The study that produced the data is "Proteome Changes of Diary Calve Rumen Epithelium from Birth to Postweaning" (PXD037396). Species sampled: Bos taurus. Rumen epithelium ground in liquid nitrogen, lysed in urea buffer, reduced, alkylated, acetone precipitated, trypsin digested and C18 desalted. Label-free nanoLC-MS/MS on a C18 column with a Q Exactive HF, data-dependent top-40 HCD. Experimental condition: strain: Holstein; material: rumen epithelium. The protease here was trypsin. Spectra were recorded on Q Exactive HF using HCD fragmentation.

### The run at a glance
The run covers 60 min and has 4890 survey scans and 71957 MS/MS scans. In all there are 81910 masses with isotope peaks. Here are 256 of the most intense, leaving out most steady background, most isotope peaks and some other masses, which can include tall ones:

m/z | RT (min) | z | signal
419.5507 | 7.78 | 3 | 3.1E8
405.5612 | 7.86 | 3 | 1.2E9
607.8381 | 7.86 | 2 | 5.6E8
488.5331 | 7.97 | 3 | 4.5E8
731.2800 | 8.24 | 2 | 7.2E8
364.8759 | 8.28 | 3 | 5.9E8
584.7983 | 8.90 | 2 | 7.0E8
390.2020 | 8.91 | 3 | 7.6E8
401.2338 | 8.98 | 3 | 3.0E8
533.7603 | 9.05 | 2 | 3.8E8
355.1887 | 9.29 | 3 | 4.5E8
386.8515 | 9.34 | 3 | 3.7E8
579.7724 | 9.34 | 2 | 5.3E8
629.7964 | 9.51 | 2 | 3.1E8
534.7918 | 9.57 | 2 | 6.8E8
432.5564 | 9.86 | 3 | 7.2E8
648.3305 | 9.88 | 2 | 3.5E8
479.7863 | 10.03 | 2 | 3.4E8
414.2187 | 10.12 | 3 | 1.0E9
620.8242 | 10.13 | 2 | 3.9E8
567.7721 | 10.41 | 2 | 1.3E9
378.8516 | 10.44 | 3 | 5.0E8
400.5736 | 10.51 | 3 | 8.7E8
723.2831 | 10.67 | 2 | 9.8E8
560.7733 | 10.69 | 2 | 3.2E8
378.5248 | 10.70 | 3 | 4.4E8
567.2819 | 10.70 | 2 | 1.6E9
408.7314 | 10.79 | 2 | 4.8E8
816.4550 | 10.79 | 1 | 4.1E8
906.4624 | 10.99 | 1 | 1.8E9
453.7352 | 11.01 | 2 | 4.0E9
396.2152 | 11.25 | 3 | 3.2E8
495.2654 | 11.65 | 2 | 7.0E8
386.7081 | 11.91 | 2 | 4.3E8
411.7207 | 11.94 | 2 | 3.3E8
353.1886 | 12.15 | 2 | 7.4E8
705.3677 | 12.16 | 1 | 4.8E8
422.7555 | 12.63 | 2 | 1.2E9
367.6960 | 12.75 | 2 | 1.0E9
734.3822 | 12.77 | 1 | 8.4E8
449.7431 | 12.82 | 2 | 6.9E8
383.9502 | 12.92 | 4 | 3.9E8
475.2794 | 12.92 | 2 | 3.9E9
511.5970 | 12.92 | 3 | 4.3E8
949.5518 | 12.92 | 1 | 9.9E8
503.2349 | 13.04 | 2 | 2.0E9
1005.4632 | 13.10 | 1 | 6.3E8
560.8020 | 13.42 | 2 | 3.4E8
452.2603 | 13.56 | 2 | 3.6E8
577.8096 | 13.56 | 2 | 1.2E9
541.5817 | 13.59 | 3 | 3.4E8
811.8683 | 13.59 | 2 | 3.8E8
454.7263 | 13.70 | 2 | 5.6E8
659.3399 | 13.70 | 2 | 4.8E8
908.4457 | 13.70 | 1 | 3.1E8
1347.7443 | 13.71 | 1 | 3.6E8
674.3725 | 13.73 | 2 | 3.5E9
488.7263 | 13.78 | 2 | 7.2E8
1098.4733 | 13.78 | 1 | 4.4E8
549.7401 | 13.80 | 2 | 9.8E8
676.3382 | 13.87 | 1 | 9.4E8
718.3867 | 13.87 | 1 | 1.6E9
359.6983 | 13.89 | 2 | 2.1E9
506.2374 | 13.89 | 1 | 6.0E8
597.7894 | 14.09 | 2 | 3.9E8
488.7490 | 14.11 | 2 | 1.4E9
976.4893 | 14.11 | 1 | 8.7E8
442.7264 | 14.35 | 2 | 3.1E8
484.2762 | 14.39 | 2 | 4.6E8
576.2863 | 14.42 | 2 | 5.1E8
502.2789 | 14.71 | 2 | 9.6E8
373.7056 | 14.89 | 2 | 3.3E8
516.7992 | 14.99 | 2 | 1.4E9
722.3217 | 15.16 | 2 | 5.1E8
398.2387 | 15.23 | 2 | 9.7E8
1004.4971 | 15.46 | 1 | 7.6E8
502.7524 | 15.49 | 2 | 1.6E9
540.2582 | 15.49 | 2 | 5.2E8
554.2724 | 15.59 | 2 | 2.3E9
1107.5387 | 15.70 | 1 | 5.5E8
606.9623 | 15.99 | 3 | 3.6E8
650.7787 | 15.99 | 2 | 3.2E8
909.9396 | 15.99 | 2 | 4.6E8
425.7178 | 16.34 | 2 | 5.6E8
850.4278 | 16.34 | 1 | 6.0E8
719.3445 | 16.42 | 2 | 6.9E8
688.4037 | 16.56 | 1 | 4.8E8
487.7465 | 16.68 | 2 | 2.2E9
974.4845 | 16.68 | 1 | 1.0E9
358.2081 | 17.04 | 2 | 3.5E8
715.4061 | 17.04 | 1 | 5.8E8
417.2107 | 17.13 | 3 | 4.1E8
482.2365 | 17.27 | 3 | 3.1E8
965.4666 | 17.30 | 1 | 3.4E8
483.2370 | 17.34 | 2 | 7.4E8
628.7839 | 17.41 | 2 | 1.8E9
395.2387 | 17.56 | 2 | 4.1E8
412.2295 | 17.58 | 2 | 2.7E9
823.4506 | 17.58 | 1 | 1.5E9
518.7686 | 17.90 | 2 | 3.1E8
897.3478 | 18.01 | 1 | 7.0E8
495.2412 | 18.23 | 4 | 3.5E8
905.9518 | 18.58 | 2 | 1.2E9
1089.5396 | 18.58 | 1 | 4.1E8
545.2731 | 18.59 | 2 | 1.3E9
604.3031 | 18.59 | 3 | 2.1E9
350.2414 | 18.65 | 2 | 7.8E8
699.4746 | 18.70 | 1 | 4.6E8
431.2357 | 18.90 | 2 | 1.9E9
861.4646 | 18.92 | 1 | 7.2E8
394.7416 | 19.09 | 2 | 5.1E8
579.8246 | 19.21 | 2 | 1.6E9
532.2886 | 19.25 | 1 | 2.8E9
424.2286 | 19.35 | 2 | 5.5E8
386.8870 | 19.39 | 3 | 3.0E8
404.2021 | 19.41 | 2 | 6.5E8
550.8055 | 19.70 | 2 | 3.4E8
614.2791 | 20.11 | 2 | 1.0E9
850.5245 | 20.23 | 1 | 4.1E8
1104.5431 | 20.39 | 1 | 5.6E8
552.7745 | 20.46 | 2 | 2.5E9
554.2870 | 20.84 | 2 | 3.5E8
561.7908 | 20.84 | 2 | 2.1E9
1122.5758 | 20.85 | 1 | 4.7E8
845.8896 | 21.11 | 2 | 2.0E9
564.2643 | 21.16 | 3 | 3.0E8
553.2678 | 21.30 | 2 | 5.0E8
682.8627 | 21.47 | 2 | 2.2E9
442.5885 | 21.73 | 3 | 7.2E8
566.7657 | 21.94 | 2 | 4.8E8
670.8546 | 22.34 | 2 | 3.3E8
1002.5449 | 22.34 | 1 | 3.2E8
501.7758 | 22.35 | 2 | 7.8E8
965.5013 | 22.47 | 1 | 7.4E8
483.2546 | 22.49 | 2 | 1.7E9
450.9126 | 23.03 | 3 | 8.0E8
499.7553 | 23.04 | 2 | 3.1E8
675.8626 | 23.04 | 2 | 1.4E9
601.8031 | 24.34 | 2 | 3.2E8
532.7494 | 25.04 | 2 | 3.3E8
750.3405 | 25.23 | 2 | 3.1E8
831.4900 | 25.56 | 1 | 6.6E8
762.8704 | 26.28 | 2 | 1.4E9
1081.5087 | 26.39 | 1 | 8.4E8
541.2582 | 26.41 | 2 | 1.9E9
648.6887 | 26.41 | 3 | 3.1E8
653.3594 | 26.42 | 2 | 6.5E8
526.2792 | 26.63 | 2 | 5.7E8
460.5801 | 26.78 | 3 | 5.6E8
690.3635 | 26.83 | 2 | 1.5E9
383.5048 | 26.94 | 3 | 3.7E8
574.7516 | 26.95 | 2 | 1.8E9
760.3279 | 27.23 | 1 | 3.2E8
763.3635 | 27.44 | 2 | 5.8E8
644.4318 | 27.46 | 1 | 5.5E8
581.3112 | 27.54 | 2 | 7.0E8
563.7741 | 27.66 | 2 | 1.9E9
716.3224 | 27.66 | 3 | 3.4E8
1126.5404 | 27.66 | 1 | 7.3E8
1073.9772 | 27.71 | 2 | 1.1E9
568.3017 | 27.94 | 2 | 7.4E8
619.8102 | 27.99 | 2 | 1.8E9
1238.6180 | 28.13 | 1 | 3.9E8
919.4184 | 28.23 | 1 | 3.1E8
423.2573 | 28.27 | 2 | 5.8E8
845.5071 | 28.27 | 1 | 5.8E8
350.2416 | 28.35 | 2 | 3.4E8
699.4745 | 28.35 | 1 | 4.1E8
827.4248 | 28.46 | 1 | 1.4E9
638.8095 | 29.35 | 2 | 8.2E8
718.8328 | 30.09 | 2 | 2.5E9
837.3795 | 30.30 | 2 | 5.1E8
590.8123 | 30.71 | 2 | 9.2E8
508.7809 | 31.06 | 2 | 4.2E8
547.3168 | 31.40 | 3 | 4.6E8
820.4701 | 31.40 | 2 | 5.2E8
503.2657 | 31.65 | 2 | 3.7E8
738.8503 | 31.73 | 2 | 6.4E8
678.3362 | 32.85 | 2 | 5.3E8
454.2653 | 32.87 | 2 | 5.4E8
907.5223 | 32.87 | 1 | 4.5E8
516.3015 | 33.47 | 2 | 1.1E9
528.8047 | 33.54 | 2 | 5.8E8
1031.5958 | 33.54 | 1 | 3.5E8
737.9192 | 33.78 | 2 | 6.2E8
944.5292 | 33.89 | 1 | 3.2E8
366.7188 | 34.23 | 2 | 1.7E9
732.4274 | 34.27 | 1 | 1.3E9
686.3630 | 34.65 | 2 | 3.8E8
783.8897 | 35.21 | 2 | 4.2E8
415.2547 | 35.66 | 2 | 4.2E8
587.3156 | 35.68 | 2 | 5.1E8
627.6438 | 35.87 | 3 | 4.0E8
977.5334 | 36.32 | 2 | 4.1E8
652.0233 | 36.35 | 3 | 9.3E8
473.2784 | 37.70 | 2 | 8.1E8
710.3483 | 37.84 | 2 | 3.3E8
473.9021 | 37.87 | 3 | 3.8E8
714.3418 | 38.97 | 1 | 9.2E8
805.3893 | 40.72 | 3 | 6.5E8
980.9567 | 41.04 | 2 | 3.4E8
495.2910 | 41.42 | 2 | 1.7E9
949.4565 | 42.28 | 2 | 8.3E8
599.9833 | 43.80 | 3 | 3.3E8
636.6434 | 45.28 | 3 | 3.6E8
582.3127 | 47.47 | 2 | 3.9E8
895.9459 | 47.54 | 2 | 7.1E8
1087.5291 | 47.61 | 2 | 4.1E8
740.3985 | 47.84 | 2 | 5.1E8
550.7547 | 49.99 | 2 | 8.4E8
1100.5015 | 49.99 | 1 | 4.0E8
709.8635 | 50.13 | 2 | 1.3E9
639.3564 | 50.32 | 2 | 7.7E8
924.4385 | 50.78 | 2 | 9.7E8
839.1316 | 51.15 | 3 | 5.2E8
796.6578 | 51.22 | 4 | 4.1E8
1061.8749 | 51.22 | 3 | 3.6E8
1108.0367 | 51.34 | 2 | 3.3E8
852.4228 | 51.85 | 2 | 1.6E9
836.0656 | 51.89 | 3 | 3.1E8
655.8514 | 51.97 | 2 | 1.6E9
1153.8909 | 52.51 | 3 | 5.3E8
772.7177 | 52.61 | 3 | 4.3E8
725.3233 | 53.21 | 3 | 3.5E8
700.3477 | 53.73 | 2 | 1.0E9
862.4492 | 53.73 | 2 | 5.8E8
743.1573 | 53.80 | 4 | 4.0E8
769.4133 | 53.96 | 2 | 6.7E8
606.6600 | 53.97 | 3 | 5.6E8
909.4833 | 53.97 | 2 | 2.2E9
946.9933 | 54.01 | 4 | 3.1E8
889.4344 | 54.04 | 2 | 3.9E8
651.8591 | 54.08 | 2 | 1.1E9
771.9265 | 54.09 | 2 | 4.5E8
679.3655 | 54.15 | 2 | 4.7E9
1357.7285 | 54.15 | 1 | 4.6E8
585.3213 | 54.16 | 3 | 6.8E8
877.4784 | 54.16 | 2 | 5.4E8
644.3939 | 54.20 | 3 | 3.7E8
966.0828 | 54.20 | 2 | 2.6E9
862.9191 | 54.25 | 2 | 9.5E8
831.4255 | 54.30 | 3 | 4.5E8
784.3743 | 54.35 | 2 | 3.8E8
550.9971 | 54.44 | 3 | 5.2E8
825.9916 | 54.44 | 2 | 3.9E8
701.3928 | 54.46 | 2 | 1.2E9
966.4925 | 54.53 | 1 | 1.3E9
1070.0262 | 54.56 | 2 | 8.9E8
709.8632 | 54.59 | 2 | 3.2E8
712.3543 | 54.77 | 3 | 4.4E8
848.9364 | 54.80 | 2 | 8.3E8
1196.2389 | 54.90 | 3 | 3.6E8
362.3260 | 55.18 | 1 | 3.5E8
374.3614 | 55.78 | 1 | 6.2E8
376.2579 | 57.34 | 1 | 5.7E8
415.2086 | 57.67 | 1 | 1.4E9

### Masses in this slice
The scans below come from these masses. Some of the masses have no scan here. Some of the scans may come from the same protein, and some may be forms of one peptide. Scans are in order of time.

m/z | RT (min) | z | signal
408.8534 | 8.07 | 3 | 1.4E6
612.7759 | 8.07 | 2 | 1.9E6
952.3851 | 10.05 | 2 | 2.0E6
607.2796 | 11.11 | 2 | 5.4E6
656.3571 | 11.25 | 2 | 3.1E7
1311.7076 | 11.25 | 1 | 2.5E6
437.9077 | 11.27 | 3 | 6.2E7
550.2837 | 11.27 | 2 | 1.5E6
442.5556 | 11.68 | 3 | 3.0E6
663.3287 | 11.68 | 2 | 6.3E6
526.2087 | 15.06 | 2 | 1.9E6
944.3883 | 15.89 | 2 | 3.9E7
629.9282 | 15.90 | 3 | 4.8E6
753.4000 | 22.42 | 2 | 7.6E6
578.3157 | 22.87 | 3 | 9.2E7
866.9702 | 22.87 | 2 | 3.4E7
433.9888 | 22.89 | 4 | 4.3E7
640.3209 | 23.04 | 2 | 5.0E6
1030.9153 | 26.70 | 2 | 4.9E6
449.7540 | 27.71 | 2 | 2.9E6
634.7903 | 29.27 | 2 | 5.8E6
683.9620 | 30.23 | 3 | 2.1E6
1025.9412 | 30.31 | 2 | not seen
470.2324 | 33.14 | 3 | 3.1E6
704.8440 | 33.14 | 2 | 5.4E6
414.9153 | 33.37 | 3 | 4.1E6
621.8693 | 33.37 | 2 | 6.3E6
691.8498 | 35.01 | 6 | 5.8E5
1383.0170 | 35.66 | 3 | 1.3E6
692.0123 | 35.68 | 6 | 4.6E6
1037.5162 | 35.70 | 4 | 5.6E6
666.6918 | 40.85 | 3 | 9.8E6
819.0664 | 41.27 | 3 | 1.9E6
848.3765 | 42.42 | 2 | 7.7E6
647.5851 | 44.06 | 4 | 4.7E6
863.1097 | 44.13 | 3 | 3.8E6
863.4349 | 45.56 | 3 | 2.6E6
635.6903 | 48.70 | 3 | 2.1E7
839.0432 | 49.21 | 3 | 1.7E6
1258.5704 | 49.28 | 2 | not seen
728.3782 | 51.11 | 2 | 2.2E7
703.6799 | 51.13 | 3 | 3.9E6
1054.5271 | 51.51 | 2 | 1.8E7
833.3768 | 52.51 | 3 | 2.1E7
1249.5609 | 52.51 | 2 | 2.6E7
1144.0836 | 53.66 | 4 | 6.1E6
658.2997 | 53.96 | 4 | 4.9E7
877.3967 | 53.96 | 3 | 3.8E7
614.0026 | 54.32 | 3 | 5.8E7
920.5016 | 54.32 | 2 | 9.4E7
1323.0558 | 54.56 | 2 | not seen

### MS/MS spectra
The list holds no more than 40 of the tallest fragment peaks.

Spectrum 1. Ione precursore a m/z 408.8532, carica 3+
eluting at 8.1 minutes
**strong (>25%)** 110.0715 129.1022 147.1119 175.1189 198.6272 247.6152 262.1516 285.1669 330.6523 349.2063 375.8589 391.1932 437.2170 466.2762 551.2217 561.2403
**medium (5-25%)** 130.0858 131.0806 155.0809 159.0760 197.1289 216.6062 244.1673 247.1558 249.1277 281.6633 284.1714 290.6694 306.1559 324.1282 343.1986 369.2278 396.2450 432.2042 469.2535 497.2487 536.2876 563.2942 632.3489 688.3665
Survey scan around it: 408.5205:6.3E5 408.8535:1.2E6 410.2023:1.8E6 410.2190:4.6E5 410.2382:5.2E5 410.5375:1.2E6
Assigned peaks: 175.1189: y1, 262.1516: y2, 391.1932: y3, 551.2217: y4, 285.1669: b2, 432.2042: b3, 216.6062: b3^2+, 561.2403: b4, 497.2487: b4-CH4SO
Assignment: RQM(ox)ELC(cam)ESR
P(correct): 0.99

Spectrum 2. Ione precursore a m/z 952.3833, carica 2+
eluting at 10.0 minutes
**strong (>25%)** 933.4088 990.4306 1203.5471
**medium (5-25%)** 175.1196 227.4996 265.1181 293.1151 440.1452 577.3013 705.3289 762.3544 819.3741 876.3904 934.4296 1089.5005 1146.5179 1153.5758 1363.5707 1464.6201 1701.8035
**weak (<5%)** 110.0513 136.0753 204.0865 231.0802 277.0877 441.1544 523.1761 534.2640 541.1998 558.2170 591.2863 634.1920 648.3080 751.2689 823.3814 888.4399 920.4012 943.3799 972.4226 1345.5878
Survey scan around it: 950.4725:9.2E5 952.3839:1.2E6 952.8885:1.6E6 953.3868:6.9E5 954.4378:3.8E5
Assigned peaks: 175.1196: y1, 534.2640: y6, 591.2863: y7, 648.3080: y8, 705.3289: y9, 762.3544: y10, 819.3741: y11, 876.3904: y12, 933.4088: y13, 990.4306: y14, 1089.5005: y15, 1146.5179: y16, 1203.5471: y17, 1363.5707: y18, 1464.6201: y19, 293.1151: b2, 440.1452: b3, 541.1998: b4, 972.4226: y14-H2O, 1345.5878: y18-H2O, 523.1761: b4-H2O, 751.2689: b7-CH4SO, 265.1181: a2, 943.3799: precursor-H2O^2+, 277.0877: internal EM(ox), 136.0753: Imm-Y
Assignment: YEM(ox)TC(cam)GGVGGGGGGGGGGGTSR
P(correct): 0.99

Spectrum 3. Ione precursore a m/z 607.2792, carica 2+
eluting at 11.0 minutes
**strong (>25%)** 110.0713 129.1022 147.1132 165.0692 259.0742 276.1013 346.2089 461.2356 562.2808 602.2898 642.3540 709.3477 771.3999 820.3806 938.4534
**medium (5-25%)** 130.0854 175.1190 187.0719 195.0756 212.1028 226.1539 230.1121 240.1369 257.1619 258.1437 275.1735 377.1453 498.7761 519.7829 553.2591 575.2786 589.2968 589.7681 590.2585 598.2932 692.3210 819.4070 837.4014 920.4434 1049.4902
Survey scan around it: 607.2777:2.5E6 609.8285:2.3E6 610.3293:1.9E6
Assigned peaks: 147.1132: y1, 275.1735: y2, 346.2089: y3, 461.2356: y4, 562.2808: y5, 709.3477: y6, 837.4014: y7, 938.4534: y8, 276.1013: b2, 377.1453: b3, 129.1022: y1-H2O, 130.0854: y1-NH3, 257.1619: y2-H2O, 258.1437: y2-NH3, 692.3210: y6-NH3, 819.4070: y7-H2O, 820.3806: y7-NH3, 920.4434: y8-H2O, 1049.4902: y9-NH3, 212.1028: b2-CH4SO, 259.0742: b2-NH3, 575.2786: precursor-CH4SO^2+, 187.0719: internal DA, 230.1121: internal QT
Assignment: M(ox)QTQFTDAQK
P(correct): 0.99

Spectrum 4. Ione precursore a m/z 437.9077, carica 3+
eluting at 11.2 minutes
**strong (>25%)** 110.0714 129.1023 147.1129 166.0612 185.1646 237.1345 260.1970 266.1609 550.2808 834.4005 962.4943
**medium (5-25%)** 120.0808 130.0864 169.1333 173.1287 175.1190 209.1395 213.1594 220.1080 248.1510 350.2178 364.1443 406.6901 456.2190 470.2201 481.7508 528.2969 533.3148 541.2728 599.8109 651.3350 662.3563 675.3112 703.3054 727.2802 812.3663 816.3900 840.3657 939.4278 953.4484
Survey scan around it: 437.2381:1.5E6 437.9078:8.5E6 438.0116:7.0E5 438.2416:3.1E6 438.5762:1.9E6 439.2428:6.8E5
Assigned peaks: 147.1129: y1, 260.1970: y2, 533.3148: y4, 662.3563: y5, 834.4005: y7, 962.4943: y8, 481.7508: y8^2+, 550.2808: y9^2+, 599.8109: y10^2+, 213.1594: b2, 350.2178: b3, 939.4278: b8, 470.2201: b8^2+, 129.1023: y1-H2O, 130.0864: y1-NH3, 816.3900: y7-H2O, 541.2728: y9-H2O^2+, 185.1646: a2, 209.1395: internal VH-CO, 237.1345: internal VH, 266.1609: internal HK, 110.0714: Imm-H
Assignment: IVHKGDEC(cam)ILK
P(correct): 0.99

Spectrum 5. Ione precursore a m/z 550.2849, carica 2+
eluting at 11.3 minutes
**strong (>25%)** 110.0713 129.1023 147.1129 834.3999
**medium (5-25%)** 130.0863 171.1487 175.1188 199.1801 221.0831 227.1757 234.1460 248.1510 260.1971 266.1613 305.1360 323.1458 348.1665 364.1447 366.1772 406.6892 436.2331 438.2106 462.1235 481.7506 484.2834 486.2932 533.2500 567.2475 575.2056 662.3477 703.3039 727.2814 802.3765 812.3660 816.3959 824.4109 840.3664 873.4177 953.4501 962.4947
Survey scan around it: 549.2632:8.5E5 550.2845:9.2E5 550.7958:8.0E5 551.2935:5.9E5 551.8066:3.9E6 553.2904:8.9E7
Compared with scan 4, this peptide measures about 212.15 Da lighter. The two peak together, so the shorter may have broken off the longer in the ion source. Shared peaks include scan 4's y1, y2, y5, y7, y8 and y8^2+. Moved by the same mass, divided by the ion's charge: scan 4's b8 to 727.2814 (b6 here), b8^2+ to 364.1447 (b6^2+ here).
Assigned peaks: 147.1129: y1, 260.1971: y2, 662.3477: y5, 834.3999: y7, 962.4947: y8, 481.7506: y8^2+, 266.1613: b2, 438.2106: b4, 567.2475: b5, 727.2814: b6, 364.1447: b6^2+, 840.3664: b7, 953.4501: b8, 129.1023: y1-H2O, 130.0863: y1-NH3, 816.3959: y7-H2O, 248.1510: b2-H2O, 812.3660: a7, 199.1801: internal IL-CO, 227.1757: internal IL, 110.0713: Imm-H
Assignment: HKGDEC(cam)ILK
P(correct): 0.99

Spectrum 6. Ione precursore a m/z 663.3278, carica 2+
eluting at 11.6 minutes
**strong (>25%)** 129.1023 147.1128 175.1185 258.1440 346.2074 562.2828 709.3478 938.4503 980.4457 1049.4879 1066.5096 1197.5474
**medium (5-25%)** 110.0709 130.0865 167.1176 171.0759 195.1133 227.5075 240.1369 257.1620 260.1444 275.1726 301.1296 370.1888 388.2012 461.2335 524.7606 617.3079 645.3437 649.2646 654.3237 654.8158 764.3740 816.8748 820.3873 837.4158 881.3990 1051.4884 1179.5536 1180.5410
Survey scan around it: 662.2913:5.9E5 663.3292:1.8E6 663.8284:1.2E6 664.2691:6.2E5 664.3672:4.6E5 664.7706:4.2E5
Compared with scan 3, this peptide measures about 112.10 Da heavier. Shared peaks include that scan's y1, y2, y3, y4, y5, y6, y7 and y8. Moved by the same mass: scan 3's b2 to 388.2012 (b3 here).
Assigned peaks: 147.1128: y1, 275.1726: y2, 346.2074: y3, 461.2335: y4, 562.2828: y5, 709.3478: y6, 837.4158: y7, 938.4503: y8, 1066.5096: y9, 1197.5474: y10, 260.1444: b2, 388.2012: b3, 617.3079: b5, 764.3740: b6, 980.4457: b8, 1051.4884: b9, 1179.5536: b10, 129.1023: y1-H2O, 130.0865: y1-NH3, 257.1620: y2-H2O, 258.1440: y2-NH3, 820.3873: y7-NH3, 1049.4879: y9-NH3, 524.7606: y9-H2O^2+, 1180.5410: y10-NH3, 370.1888: b3-H2O, 654.3237: precursor-H2O^2+, 654.8158: precursor-NH3^2+
Assignment: KMQTQFTDAQK
P(correct): 0.99

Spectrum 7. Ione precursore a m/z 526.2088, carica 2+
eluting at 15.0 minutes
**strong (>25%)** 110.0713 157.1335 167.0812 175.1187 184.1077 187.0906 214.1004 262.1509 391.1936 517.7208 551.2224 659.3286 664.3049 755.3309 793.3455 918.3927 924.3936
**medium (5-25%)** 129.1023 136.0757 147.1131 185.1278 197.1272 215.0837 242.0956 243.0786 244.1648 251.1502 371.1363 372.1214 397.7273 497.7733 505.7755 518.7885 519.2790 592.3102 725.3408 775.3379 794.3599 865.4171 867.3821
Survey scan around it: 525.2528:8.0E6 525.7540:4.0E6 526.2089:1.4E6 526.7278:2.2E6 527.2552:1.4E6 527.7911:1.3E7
Compared with scan 1, this peptide measures about 173.13 Da lighter. Shared peaks include that scan's y1, y2, y3 and y4.
Assigned peaks: 175.1187: y1, 262.1509: y2, 391.1936: y3, 551.2224: y4, 664.3049: y5, 793.3455: y6, 775.3379: y6-H2O
Assignment: (pyro)-QM(ox)ELC(cam)ESR
P(correct): 0.90

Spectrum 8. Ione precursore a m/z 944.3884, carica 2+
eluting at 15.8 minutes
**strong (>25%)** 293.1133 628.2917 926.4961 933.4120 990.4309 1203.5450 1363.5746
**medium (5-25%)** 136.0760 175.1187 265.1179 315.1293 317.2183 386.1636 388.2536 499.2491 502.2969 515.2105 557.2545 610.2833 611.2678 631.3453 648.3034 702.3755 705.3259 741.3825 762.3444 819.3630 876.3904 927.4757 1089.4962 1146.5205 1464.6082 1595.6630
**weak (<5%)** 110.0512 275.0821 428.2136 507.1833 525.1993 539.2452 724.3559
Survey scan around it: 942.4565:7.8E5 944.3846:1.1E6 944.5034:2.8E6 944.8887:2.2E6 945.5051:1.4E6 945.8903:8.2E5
Compared with scan 2, this peptide measures about 15.99 Da lighter. Shared peaks include that scan's y12, y13, y14, y15, y16, y17, y18 and y19. Shifted by that mass: scan 2's b4 to 525.1993.
Assigned peaks: 175.1187: y1, 648.3034: y8, 705.3259: y9, 762.3444: y10, 819.3630: y11, 876.3904: y12, 933.4120: y13, 990.4309: y14, 1089.4962: y15, 1146.5205: y16, 1203.5450: y17, 1363.5746: y18, 1464.6082: y19, 1595.6630: y20, 293.1133: b2, 525.1993: b4, 265.1179: a2, 275.0821: internal C(cam)GG, 136.0760: Imm-Y
Assignment: YEMTC(cam)GGVGGGGGGGGGGGTSR
P(correct): 0.99

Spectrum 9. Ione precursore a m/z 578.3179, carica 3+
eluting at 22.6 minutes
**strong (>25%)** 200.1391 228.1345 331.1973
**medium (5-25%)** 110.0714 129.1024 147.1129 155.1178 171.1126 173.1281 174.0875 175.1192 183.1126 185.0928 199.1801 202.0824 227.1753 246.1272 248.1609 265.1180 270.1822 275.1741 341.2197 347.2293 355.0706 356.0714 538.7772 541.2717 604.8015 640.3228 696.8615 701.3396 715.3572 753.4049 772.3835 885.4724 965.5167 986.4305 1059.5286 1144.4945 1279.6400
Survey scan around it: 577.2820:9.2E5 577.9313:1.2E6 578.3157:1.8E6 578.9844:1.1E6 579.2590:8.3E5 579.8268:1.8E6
Assigned peaks: 147.1129: y1, 347.2293: y3, 965.5167: y9, 604.8015: y11^2+, 1279.6400: y12, 640.3228: y12^2+, 696.8615: y13^2+, 753.4049: y14^2+, 228.1345: b2, 341.2197: b3, 129.1024: y1-H2O, 538.7772: y10-NH3^2+, 200.1391: a2, 199.1801: internal IL-CO, 227.1753: internal IL, 110.0714: Imm-H
Assignment: NILLADQGSSHHITVK
P(correct): 0.90

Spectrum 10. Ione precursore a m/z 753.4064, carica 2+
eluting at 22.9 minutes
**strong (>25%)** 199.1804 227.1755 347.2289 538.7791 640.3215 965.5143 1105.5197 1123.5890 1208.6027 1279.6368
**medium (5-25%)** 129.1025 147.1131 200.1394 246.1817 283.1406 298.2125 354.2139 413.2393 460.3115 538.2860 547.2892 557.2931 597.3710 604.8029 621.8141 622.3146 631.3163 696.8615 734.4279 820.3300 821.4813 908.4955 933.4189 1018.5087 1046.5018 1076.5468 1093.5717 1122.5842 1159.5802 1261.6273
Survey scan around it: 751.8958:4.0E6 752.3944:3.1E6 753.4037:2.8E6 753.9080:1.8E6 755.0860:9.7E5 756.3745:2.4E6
Against scan 9, the neutral mass is about 227.13 Da lighter. Shared peaks include that scan's y1, y3, y9, y11^2+, y12, y12^2+ and y13^2+.
Assigned peaks: 147.1131: y1, 246.1817: y2, 347.2289: y3, 460.3115: y4, 597.3710: y5, 734.4279: y6, 908.4955: y8, 965.5143: y9, 1093.5717: y10, 547.2892: y10^2+, 1208.6027: y11, 604.8029: y11^2+, 1279.6368: y12, 640.3215: y12^2+, 696.8615: y13^2+, 227.1755: b2, 298.2125: b3, 413.2393: b4, 1046.5018: b10, 1159.5802: b11, 129.1025: y1-H2O, 1076.5468: y10-NH3, 538.2860: y10-H2O^2+, 538.7791: y10-NH3^2+, 1261.6273: y12-H2O, 631.3163: y12-H2O^2+, 621.8141: b12-H2O^2+, 199.1804: a2, 1018.5087: a10, 622.3146: b12-H2O^2+ iso1
Assignment: LLADQGSSHHITVK
P(correct): 0.99

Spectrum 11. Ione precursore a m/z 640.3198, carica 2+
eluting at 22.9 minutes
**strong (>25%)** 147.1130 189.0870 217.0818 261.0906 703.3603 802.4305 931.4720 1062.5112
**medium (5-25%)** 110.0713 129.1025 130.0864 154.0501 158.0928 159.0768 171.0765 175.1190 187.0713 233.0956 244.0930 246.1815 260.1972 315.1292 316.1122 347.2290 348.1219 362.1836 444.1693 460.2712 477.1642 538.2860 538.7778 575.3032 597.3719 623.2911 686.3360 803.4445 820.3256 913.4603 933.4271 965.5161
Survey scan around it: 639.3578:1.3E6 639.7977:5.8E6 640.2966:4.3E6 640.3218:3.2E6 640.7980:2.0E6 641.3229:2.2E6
Relative to scan 10, the neutral mass is about 226.17 Da lighter. Shared peaks include that scan's y1, y2, y3, y5 and y9. Shifted by that mass: scan 10's b4 to 187.0713 (b2 here), b10 to 820.3256 (b8 here).
Assigned peaks: 147.1130: y1, 246.1815: y2, 347.2290: y3, 597.3719: y5, 965.5161: y9, 187.0713: b2, 315.1292: b3, 820.3256: b8, 129.1025: y1-H2O, 130.0864: y1-NH3, 803.4445: y7-H2O, 538.2860: y10-H2O^2+, 538.7778: y10-NH3^2+, 159.0768: a2, 110.0713: Imm-H
Assignment: ADQGSSHHITVK
P(correct): 0.99

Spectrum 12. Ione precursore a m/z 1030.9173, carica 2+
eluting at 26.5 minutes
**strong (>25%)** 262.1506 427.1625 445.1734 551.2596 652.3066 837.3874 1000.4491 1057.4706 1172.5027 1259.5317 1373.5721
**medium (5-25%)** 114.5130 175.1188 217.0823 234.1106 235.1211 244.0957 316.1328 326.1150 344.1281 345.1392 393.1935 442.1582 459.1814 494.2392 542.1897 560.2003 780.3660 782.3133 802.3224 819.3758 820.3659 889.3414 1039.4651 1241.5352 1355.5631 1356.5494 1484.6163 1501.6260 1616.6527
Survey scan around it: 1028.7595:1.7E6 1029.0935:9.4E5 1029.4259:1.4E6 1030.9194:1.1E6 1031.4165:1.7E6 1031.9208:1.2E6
Assigned peaks: 175.1188: y1, 262.1506: y2, 393.1935: y3, 494.2392: y4, 551.2596: y5, 652.3066: y6, 780.3660: y7, 837.3874: y8, 1000.4491: y9, 1057.4706: y10, 1172.5027: y11, 1259.5317: y12, 1373.5721: y13, 1501.6260: y14, 1616.6527: y15, 344.1281: b3, 445.1734: b4, 560.2003: b5, 889.3414: b8, 819.3758: y8-H2O, 820.3659: y8-NH3, 1039.4651: y10-H2O, 1355.5631: y13-H2O, 1356.5494: y13-NH3, 1484.6163: y14-NH3, 326.1150: b3-H2O, 427.1625: b4-H2O, 542.1897: b5-H2O, 316.1328: a3, 217.0823: internal TD, 345.1392: internal TDQ, 459.1814: internal TDQN
Assignment: C(pyrocam)TVTDQNSDGYGQTGTMSR
P(correct): 0.70

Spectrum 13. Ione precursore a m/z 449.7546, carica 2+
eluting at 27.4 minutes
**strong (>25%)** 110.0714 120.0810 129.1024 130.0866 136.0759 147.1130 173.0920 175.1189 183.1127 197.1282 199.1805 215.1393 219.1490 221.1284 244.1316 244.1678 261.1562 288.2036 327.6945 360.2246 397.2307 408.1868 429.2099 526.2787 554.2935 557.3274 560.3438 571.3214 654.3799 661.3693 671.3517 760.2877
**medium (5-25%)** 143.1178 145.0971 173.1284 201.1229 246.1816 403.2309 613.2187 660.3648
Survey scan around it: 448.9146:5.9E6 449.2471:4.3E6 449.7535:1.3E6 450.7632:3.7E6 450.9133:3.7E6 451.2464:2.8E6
Assigned peaks: 147.1130: y1, 261.1562: y2, 360.2246: y3, 560.3438: y5, 129.1024: y1-H2O, 130.0866: y1-NH3, 244.1316: y2-NH3, 408.1868: b4-H2O, 183.1127: a2
Assignment: (pyro)-QVQSLVNK
P(correct): 0.99

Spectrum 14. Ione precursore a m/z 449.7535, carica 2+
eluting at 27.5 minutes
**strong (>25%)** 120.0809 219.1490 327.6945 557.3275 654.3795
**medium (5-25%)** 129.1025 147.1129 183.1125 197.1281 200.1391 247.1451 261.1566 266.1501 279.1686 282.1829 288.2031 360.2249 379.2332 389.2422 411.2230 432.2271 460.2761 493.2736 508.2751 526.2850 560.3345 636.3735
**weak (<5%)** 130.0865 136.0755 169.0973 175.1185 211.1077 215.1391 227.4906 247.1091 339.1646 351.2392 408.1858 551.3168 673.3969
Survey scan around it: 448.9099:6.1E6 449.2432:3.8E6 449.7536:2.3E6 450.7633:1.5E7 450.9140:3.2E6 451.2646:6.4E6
Same precursor as scan 13 and at about the same time. Recurring here: that scan's y1, y2, y3 and y5.
Assigned peaks: 147.1129: y1, 261.1566: y2, 360.2249: y3, 560.3345: y5, 211.1077: b2, 339.1646: b3, 129.1025: y1-H2O, 130.0865: y1-NH3, 408.1858: b4-H2O, 183.1125: a2
Assignment: (pyro)-QVQSLVNK
P(correct): 0.90

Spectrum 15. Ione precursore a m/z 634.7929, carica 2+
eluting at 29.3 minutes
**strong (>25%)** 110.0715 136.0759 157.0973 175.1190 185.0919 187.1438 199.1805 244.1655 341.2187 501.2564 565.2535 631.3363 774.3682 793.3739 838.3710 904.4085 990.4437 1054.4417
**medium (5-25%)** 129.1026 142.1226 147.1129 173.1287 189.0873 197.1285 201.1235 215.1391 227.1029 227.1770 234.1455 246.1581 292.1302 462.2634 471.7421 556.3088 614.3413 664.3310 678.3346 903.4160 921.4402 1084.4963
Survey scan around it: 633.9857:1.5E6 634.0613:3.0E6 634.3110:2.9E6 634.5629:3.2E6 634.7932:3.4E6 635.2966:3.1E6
Assigned peaks: 175.1190: y1, 565.2535: y4, 678.3346: y5, 838.3710: y6, 1054.4417: y8, 215.1391: b2, 501.2564: y4-CH4SO, 614.3413: y5-CH4SO, 774.3682: y6-CH4SO, 903.4160: y7-CH4SO, 990.4437: y8-CH4SO, 197.1285: b2-H2O, 187.1438: a2
Assignment: LTSEC(cam)LGWM(ox)R
P(correct): 0.98

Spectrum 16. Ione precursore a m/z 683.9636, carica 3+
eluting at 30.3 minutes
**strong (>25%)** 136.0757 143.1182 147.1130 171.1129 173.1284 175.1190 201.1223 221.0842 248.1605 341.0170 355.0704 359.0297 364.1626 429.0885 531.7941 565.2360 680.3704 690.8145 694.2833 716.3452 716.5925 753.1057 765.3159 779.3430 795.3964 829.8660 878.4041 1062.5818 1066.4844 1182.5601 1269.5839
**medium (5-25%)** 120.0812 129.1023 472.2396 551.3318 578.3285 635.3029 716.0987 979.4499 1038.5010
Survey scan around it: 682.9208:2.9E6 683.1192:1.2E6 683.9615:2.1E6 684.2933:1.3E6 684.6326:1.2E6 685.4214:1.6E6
Assigned peaks: 175.1190: y1, 551.3318: y4, 680.3704: y5, 795.3964: y6, 1038.5010: y8, 1182.5601: y10, 1269.5839: y11, 635.3029: y11^2+, 779.3430: y13^2+, 829.8660: y14^2+, 690.8145: y12-NH3^2+, 120.0812: Imm-F, 136.0757: Imm-Y
Assignment: GGGGYTC(cam)QSGSGWDEFTKR
P(correct): 0.99

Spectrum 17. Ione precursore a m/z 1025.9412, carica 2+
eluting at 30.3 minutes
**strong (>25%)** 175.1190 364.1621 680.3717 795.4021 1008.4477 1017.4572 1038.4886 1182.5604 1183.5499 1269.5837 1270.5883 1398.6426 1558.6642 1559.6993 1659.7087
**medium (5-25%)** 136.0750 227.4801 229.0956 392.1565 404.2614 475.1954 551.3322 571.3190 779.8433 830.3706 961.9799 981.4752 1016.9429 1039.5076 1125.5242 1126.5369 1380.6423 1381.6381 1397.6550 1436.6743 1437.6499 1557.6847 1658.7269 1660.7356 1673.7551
Assigned peaks: 175.1190: y1, 404.2614: y3, 551.3322: y4, 680.3717: y5, 795.4021: y6, 981.4752: y7, 1038.4886: y8, 1125.5242: y9, 1182.5604: y10, 1269.5837: y11, 1397.6550: y12, 1557.6847: y13, 1658.7269: y14, 229.0956: b4, 392.1565: b5, 1380.6423: y12-NH3, 475.1954: b6-H2O, 364.1621: a5, 1016.9429: precursor-NH3^2+, 136.0750: Imm-Y, 1126.5369: y9 iso1, 1270.5883: y11 iso1, 1381.6381: y12-NH3 iso1
Assignment: GGGGYTC(cam)QSGSGWDEFTKR picked at isotope +1
P(correct): 0.50
Alternative assignments: GGGGYTC(cam)Q(deam)SGSGWDEFTKR 0.50
The 1 Da shift has two readings: isotope or deamidation.

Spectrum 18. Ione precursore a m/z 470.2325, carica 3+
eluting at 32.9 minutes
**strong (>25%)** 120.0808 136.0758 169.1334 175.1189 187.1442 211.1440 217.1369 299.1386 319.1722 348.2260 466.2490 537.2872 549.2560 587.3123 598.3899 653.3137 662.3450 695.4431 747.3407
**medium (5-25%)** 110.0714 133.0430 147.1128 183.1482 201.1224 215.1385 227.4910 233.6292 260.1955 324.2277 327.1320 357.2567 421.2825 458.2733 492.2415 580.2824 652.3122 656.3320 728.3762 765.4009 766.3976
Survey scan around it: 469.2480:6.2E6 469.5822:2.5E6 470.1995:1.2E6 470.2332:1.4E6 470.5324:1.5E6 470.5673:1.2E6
Assigned peaks: 175.1189: y1, 492.2415: y3, 549.2560: y4, 662.3450: y5, 458.2733: b4, 587.3123: b5, 747.3407: b6, 133.0430: Imm-C(cam)
Assignment: RLTSEC(cam)LGWMR
P(correct): 0.99

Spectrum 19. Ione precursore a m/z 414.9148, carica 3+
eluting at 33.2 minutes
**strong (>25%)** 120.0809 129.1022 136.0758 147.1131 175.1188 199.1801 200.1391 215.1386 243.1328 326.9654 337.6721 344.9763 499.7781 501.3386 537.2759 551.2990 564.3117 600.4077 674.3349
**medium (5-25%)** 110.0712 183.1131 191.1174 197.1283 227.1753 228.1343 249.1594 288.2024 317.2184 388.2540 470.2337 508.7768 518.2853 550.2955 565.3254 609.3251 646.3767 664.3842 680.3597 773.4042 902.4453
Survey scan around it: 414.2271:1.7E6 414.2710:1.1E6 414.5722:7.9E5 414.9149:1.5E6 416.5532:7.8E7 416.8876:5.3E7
Assigned peaks: 147.1131: y1, 518.2853: y4, 646.3767: y5, 508.7768: y8^2+, 565.3254: y9^2+, 227.1753: b2, 129.1022: y1-H2O, 499.7781: y8-H2O^2+, 199.1801: a2
Assignment: LLEQIKELEK
P(correct): 0.99
Probable co-eluting peptide: NLVLAGIK (2+, m/z 414.27): 228.1343: b2, 317.2184: y3, 388.2540: y4, 501.3386: y5, 600.4077: y6

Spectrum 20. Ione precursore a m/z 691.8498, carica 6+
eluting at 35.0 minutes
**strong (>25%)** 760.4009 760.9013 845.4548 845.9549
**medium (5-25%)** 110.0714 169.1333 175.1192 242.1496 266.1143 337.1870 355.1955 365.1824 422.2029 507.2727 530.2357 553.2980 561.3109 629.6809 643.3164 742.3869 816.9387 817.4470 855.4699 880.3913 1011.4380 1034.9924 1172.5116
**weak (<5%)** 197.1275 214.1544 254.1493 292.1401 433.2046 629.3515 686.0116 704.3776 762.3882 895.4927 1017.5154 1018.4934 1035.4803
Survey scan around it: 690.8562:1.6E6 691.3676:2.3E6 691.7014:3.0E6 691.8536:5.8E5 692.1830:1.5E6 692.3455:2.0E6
Assigned peaks: 1172.5116: y10, 1034.9924: y18^2+, 530.2357: b4, 643.3164: b5, 742.3869: b6, 855.4699: b7, 110.0714: Imm-H
Assignment: HYQTLVIQLPGHPQHQTVTTTEITHLGTC(cam)QDVNHNK
P(correct): 0.60

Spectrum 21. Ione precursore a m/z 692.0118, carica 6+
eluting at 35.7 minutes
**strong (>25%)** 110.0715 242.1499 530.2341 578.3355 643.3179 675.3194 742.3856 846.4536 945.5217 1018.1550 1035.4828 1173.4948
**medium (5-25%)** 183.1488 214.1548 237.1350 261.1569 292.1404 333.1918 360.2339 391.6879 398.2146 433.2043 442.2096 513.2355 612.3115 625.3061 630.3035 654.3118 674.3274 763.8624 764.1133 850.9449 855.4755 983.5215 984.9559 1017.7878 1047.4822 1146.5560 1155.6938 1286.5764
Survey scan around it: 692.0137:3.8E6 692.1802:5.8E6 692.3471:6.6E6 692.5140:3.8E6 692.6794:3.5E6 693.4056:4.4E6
Assigned peaks: 261.1569: y2, 398.2146: y3, 513.2355: y4, 612.3115: y5, 1173.4948: y10, 1286.5764: y11, 984.9559: y17^2+, 1035.4828: y18^2+, 530.2341: b4, 643.3179: b5, 742.3856: b6, 855.4755: b7, 983.5215: b8, 625.3061: b5-H2O, 214.1548: internal IQ-CO, 242.1499: internal IQ, 292.1404: internal PGH, 654.3118: internal PGHPQH, 110.0715: Imm-H
Assignment: HYQTLVIQLPGHPQHQTVTTTEITHLGTC(cam)QDVN(deam)HNK
P(correct): 0.85

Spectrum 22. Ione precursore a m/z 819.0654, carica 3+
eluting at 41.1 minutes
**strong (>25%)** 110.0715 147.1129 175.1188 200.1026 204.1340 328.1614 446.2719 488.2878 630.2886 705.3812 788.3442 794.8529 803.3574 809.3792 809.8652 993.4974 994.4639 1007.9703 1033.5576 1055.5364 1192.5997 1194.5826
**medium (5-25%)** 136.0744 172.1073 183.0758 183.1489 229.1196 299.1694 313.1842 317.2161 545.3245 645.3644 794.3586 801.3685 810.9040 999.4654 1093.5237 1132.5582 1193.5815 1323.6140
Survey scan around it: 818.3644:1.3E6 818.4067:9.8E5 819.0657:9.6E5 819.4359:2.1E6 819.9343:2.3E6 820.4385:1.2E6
Assigned peaks: 147.1129: y1, 204.1340: y2, 317.2161: y3, 545.3245: y5, 1055.5364: y9, 1007.9703: y17^2+, 200.1026: b2, 328.1614: b3, 999.4654: y17-NH3^2+, 183.0758: b2-NH3, 172.1073: a2, 110.0715: Imm-H, 136.0744: Imm-Y
Assignment: AQQIHSQTSQQYPLYDLDLGK and a sodium ion in place of a proton (+21.982 Da), position not fixed by the fragments
P(correct): 0.40

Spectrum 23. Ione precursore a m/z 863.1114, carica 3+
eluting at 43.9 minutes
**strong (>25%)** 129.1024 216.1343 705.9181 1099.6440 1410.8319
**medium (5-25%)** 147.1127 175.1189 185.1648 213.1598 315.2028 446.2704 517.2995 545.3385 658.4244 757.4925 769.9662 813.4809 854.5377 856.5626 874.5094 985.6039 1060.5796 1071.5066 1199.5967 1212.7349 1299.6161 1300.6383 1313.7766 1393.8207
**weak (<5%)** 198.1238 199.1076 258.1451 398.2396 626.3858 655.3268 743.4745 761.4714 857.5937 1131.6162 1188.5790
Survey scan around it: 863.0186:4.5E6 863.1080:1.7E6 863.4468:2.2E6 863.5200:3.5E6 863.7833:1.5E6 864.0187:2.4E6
Assigned peaks: 147.1127: y1, 517.2995: y4, 743.4745: y6, 874.5094: y7, 1060.5796: y8, 1131.6162: y9, 213.1598: b2, 1071.5066: b9, 1199.5967: b10, 129.1024: y1-H2O, 258.1451: y2-NH3, 655.3268: b11-H2O^2+, 185.1648: a2
Assignment: VIETNRENDKQEAWMLIELQK
P(correct): 0.90

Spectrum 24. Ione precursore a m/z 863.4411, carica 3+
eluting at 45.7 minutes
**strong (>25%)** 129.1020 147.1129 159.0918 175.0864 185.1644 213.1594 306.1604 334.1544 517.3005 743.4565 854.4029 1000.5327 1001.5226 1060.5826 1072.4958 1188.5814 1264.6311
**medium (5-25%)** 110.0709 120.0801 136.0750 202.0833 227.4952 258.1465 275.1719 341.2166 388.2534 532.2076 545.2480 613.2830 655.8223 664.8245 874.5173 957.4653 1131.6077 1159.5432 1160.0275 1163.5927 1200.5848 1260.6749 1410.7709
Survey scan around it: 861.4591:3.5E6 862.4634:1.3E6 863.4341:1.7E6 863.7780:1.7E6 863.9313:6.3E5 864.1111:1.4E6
Against scan 23, the neutral mass is about 0.99 Da heavier. Recurring here: scan 23's b2, y1, y4, y7, y8 and y9. Shifted by that mass: scan 23's b9 to 1072.4958, b10 to 1200.5848.
Assigned peaks: 147.1129: y1, 275.1719: y2, 388.2534: y3, 517.3005: y4, 743.4565: y6, 874.5173: y7, 1060.5826: y8, 1131.6077: y9, 1260.6749: y10, 1188.5814: y19^2+, 213.1594: b2, 957.4653: b8, 1072.4958: b9, 1200.5848: b10, 664.8245: b11^2+, 129.1020: y1-H2O, 258.1465: y2-NH3, 655.8223: b11-H2O^2+, 185.1644: a2, 159.0918: Imm-W
Assignment: VIETNREN(deam)DKQEAWMLIELQK
P(correct): 0.60
Alternative assignments: VIETN(deam)RENDKQEAWMLIELQK 0.35
The fragments leave the site open.

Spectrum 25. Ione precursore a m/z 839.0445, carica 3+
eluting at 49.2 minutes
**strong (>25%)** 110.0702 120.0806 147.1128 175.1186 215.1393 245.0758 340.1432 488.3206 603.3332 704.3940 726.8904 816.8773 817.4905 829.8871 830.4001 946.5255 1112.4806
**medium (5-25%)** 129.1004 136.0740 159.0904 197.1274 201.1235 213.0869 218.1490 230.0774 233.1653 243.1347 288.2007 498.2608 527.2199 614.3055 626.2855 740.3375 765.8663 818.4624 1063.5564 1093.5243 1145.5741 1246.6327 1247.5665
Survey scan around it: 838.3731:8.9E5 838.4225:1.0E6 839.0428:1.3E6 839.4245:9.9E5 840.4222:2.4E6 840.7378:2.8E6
Assigned peaks: 175.1186: y1, 288.2007: y2, 488.3206: y4, 704.3940: y6, 817.4905: y7, 946.5255: y8, 243.1347: b2, 816.8773: y14-NH3^2+, 215.1393: a2, 120.0806: Imm-F
Assignment: ELDEC(cam)FAQANDQM(ox)EITDSLIR picked at isotope +1
P(correct): 0.85

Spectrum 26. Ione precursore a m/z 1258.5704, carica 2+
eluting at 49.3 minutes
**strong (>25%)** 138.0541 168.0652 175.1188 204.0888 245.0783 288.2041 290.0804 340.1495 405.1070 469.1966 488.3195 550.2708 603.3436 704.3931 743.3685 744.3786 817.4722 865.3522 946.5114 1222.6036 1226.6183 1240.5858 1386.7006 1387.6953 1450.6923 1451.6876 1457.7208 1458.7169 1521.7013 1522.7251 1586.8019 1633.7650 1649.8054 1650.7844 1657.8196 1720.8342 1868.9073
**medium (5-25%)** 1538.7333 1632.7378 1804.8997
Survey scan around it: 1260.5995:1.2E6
Assigned peaks: 175.1188: y1, 288.2041: y2, 488.3195: y4, 603.3436: y5, 704.3931: y6, 817.4722: y7, 946.5114: y8, 1450.6923: y12, 1521.7013: y13, 1649.8054: y14, 1720.8342: y15, 865.3522: b7, 1457.7208: y13-CH4SO, 1632.7378: y14-NH3, 340.1495: b3-H2O, 469.1966: b4-H2O, 405.1070: internal DEC(cam), 1451.6876: y12 iso1, 1458.7169: y13-CH4SO iso1
Assignment: ELDEC(cam)FAQANDQM(ox)EITDSLIR picked at isotope +2
P(correct): 0.98

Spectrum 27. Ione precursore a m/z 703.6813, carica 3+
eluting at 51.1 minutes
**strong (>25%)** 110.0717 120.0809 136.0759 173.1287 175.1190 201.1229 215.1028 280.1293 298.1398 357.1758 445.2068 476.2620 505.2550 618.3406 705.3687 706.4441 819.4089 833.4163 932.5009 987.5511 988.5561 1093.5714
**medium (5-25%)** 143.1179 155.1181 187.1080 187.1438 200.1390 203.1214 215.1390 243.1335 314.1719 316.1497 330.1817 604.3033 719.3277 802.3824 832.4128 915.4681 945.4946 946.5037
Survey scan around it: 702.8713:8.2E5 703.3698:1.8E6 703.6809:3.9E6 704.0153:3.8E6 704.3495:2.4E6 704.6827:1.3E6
Assigned peaks: 175.1190: y1, 505.2550: y4, 618.3406: y5, 705.3687: y6, 819.4089: y7, 932.5009: y8, 243.1335: b2, 357.1758: b3, 802.3824: y7-NH3, 915.4681: y8-NH3, 215.1390: a2, 298.1398: internal VTD-H2O, 316.1497: internal VTD, 136.0759: Imm-Y
Assignment: LENIN(deam)GVTDGYLNSLC(cam)AVR
P(correct): 0.75

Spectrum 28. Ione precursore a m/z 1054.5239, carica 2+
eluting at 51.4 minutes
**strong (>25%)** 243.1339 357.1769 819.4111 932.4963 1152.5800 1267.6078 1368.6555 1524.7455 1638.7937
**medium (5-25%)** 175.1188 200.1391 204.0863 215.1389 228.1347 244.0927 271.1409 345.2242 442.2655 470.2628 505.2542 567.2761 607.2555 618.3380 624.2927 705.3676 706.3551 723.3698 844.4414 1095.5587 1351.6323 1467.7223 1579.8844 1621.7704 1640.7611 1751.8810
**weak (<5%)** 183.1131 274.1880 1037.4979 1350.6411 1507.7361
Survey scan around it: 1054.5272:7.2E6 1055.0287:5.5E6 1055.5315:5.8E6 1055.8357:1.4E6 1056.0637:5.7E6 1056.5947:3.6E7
Assigned peaks: 175.1188: y1, 274.1880: y2, 345.2242: y3, 505.2542: y4, 618.3380: y5, 705.3676: y6, 819.4111: y7, 932.4963: y8, 1095.5587: y9, 1152.5800: y10, 1267.6078: y11, 1368.6555: y12, 1467.7223: y13, 1524.7455: y14, 1638.7937: y15, 1751.8810: y16, 243.1339: b2, 357.1769: b3, 470.2628: b4, 1350.6411: y12-H2O, 1351.6323: y12-NH3, 1621.7704: y15-NH3, 567.2761: b5-NH3, 624.2927: b6-NH3, 723.3698: b7-NH3, 215.1389: a2, 442.2655: a4, 200.1391: internal NI-CO, 228.1347: internal NI, 244.0927: internal EN, 271.1409: internal NGV
Assignment: LENINGVTDGYLNSLC(cam)AVR
P(correct): 0.99

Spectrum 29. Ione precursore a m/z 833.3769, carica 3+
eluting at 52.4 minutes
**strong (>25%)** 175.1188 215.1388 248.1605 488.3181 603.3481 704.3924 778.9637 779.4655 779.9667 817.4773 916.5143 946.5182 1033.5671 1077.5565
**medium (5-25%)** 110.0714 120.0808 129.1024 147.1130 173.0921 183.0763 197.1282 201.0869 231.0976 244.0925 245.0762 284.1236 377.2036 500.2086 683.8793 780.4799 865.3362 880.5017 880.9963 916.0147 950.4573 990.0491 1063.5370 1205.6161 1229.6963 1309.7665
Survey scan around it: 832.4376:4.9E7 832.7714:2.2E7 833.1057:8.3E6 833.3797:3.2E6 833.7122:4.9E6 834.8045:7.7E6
Assigned peaks: 175.1188: y1, 488.3181: y4, 603.3481: y5, 704.3924: y6, 817.4773: y7, 946.5182: y8, 1077.5565: y9, 1205.6161: y10, 865.3362: b7, 215.1388: a2, 244.0925: internal DQ, 245.0762: internal DE, 120.0808: Imm-F
Assignment: ELDEC(cam)FAQANDQMEITDSLIR
P(correct): 0.90

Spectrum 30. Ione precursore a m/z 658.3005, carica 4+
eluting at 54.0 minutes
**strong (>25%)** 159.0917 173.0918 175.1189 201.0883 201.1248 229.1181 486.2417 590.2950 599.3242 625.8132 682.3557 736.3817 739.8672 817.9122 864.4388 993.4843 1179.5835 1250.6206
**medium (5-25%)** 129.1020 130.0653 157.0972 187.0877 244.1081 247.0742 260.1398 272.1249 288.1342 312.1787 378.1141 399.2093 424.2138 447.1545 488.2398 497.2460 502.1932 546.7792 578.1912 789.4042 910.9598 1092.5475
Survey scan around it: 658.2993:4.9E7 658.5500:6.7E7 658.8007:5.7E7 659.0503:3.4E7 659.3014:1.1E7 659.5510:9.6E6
Assigned peaks: 175.1189: y1, 312.1787: y2, 399.2093: y3, 486.2417: y4, 599.3242: y5, 736.3817: y6, 864.4388: y7, 993.4843: y8, 497.2460: y8^2+, 1092.5475: y9, 546.7792: y9^2+, 1179.5835: y10, 590.2950: y10^2+, 1250.6206: y11, 625.8132: y11^2+, 682.3557: y12^2+, 739.8672: y13^2+, 789.4042: y14^2+, 817.9122: y15^2+, 910.9598: y16^2+, 201.0883: b2, 447.1545: b4, 578.1912: b5, 424.2138: y7-NH3^2+, 488.2398: y8-H2O^2+, 173.0918: a2, 129.1020: internal GV-CO, 157.0972: internal GV, 201.1248: internal IS, 229.1181: internal DL, 244.1081: internal WG, 247.0742: internal MD, 260.1398: internal TW-CO, 272.1249: internal GVD, 288.1342: internal TW, 378.1141: internal MDM, 159.0917: Imm-W
Assignment: AEMDMMTWGVDLASVEQHISSHR
P(correct): 0.99

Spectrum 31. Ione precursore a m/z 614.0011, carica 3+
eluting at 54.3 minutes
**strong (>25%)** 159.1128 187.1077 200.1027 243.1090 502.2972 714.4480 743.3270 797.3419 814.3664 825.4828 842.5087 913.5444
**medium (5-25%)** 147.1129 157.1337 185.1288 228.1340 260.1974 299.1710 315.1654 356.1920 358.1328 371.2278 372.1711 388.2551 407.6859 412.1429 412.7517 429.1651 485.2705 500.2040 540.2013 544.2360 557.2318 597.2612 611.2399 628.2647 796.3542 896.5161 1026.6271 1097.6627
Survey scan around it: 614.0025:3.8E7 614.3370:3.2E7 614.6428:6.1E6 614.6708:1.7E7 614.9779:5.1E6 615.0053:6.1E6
Assigned peaks: 147.1129: y1, 260.1974: y2, 388.2551: y3, 502.2972: y4, 714.4480: y6, 842.5087: y7, 913.5444: y8, 1026.6271: y9, 1097.6627: y10, 187.1077: b2, 315.1654: b3, 544.2360: b5, 743.3270: b7, 814.3664: b8, 371.2278: y3-NH3, 485.2705: y4-NH3, 825.4828: y7-NH3, 896.5161: y8-NH3, 597.2612: b6-H2O, 796.3542: b8-H2O, 797.3419: b8-NH3, 159.1128: a2, 157.1337: internal AI-CO, 185.1288: internal AI, 200.1027: internal AQ, 228.1340: internal VQ, 243.1090: internal QN, 299.1710: internal AQV, 356.1920: internal LNQ, 358.1328: internal QND
Assignment: SVQNDAQAIAQVLNQLK
P(correct): 0.99

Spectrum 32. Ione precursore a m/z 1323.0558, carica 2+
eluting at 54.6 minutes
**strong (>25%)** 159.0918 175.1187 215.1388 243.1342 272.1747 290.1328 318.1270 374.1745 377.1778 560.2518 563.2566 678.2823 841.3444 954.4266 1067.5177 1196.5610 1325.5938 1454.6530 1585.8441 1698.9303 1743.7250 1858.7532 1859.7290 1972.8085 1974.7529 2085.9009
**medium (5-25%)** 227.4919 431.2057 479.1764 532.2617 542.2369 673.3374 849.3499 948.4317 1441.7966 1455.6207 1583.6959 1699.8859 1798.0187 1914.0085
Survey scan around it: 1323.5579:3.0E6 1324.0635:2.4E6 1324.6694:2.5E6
Assigned peaks: 175.1187: y1, 377.1778: y3, 563.2566: y4, 678.2823: y5, 841.3444: y6, 954.4266: y7, 1067.5177: y8, 1196.5610: y9, 1325.5938: y10, 1454.6530: y11, 1583.6959: y12, 1743.7250: y13, 1858.7532: y14, 1972.8085: y15, 2085.9009: y16, 243.1342: b2, 374.1745: b3, 560.2518: b4, 673.3374: b5, 542.2369: b4-H2O, 215.1388: a2, 532.2617: a4, 290.1328: internal MW-CO, 318.1270: internal MW, 159.0918: Imm-W
Assignment: EIMWINDC(cam)EEEELLYDWSDR
P(correct): 0.99

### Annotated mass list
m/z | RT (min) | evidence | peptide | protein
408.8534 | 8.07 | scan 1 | RQM(ox)ELC(cam)ESR | DSP
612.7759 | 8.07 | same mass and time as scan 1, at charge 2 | RQM(ox)ELC(cam)ESR | DSP
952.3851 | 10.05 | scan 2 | YEM(ox)TC(cam)GGVGGGGGGGGGGGTSR | DSP
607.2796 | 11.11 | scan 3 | M(ox)QTQFTDAQK | DSP
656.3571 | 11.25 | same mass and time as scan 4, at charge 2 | IVHKGDEC(cam)ILK | DSP
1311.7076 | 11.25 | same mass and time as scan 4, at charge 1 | IVHKGDEC(cam)ILK | DSP
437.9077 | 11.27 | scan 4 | IVHKGDEC(cam)ILK | DSP
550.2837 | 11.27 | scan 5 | HKGDEC(cam)ILK | DSP
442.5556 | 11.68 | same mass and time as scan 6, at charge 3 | KMQTQFTDAQK | DSP
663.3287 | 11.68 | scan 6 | KMQTQFTDAQK | DSP
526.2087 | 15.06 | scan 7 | (pyro)-QM(ox)ELC(cam)ESR | DSP
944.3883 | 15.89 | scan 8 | YEMTC(cam)GGVGGGGGGGGGGGTSR | DSP
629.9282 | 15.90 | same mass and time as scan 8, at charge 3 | YEMTC(cam)GGVGGGGGGGGGGGTSR | DSP
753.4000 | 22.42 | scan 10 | LLADQGSSHHITVK | DSP
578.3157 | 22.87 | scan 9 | NILLADQGSSHHITVK | DSP
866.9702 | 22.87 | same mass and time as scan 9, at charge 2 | NILLADQGSSHHITVK | DSP
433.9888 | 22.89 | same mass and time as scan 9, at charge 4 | NILLADQGSSHHITVK | DSP
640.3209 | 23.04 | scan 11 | ADQGSSHHITVK | DSP
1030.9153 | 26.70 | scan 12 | C(pyrocam)TVTDQNSDGYGQTGTMSR (uncertain) | DSP, if the peptide is right
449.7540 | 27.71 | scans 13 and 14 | (pyro)-QVQSLVNK | DSP
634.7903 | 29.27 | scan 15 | LTSEC(cam)LGWM(ox)R | DSP
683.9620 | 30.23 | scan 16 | GGGGYTC(cam)QSGSGWDEFTKR | DSP
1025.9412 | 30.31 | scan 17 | GGGGYTC(cam)QSGSGWDEFTKR picked at isotope +1 (uncertain) | DSP
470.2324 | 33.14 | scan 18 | RLTSEC(cam)LGWMR | DSP
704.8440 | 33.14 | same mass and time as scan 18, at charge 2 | RLTSEC(cam)LGWMR | DSP
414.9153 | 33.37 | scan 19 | LLEQIKELEK | DSP
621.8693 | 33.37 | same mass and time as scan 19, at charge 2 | LLEQIKELEK | DSP
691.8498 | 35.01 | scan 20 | HYQTLVIQLPGHPQHQTVTTTEITHLGTC(cam)QDVNHNK (uncertain) | DSP, if the peptide is right
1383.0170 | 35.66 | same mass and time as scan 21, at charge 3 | HYQTLVIQLPGHPQHQTVTTTEITHLGTC(cam)QDVN(deam)HNK | DSP
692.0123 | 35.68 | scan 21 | HYQTLVIQLPGHPQHQTVTTTEITHLGTC(cam)QDVN(deam)HNK | DSP
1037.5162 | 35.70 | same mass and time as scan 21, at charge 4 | HYQTLVIQLPGHPQHQTVTTTEITHLGTC(cam)QDVN(deam)HNK | DSP
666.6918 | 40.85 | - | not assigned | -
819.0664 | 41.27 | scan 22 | AQQIHSQTSQQYPLYDLDLGK with a sodium ion in place of a proton (+21.982 Da) (unlocalised) (only a guess) | DSP, if the peptide is right
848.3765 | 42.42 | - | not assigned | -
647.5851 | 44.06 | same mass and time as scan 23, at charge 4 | VIETNRENDKQEAWMLIELQK | DSP
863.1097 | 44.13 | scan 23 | VIETNRENDKQEAWMLIELQK | DSP
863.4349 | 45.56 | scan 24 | VIETNREN(deam)DKQEAWMLIELQK (site uncertain) | DSP
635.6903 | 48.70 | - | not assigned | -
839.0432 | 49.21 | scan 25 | ELDEC(cam)FAQANDQM(ox)EITDSLIR picked at isotope +1 | DSP
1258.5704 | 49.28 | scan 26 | ELDEC(cam)FAQANDQM(ox)EITDSLIR picked at isotope +2 | DSP
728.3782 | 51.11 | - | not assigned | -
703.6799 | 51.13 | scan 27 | LENIN(deam)GVTDGYLNSLC(cam)AVR (uncertain) | DSP, if the peptide is right
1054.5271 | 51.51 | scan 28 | LENINGVTDGYLNSLC(cam)AVR | DSP
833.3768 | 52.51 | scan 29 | ELDEC(cam)FAQANDQMEITDSLIR | DSP
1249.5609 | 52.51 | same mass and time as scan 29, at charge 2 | ELDEC(cam)FAQANDQMEITDSLIR | DSP
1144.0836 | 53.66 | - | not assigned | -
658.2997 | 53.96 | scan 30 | AEMDMMTWGVDLASVEQHISSHR | DSP
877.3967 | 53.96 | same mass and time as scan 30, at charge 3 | AEMDMMTWGVDLASVEQHISSHR | DSP
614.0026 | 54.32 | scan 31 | SVQNDAQAIAQVLNQLK | DSP
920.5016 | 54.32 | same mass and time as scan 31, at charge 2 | SVQNDAQAIAQVLNQLK | DSP
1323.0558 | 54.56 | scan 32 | EIMWINDC(cam)EEEELLYDWSDR | DSP

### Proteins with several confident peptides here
- Scans 1, 2, 3, 4, 5, 6, 7, 8, 9, 10, 11, 13, 14, 15, 16, 17, 18, 19, 21, 23, 24, 25, 26, 28, 29, 30, 31 and 32: 22 peptides of Desmoplakin (DSP, E1BKT9). These scans cover residues 28-49, 116-136, 178-206, 210-232, 292-311, 424-433, 444-451, 485-495, 617-684, 687-695, 700-715, 721-737 and 763-781 of its 2889 residues. Scans 12, 20, 22 and 27 may belong here too.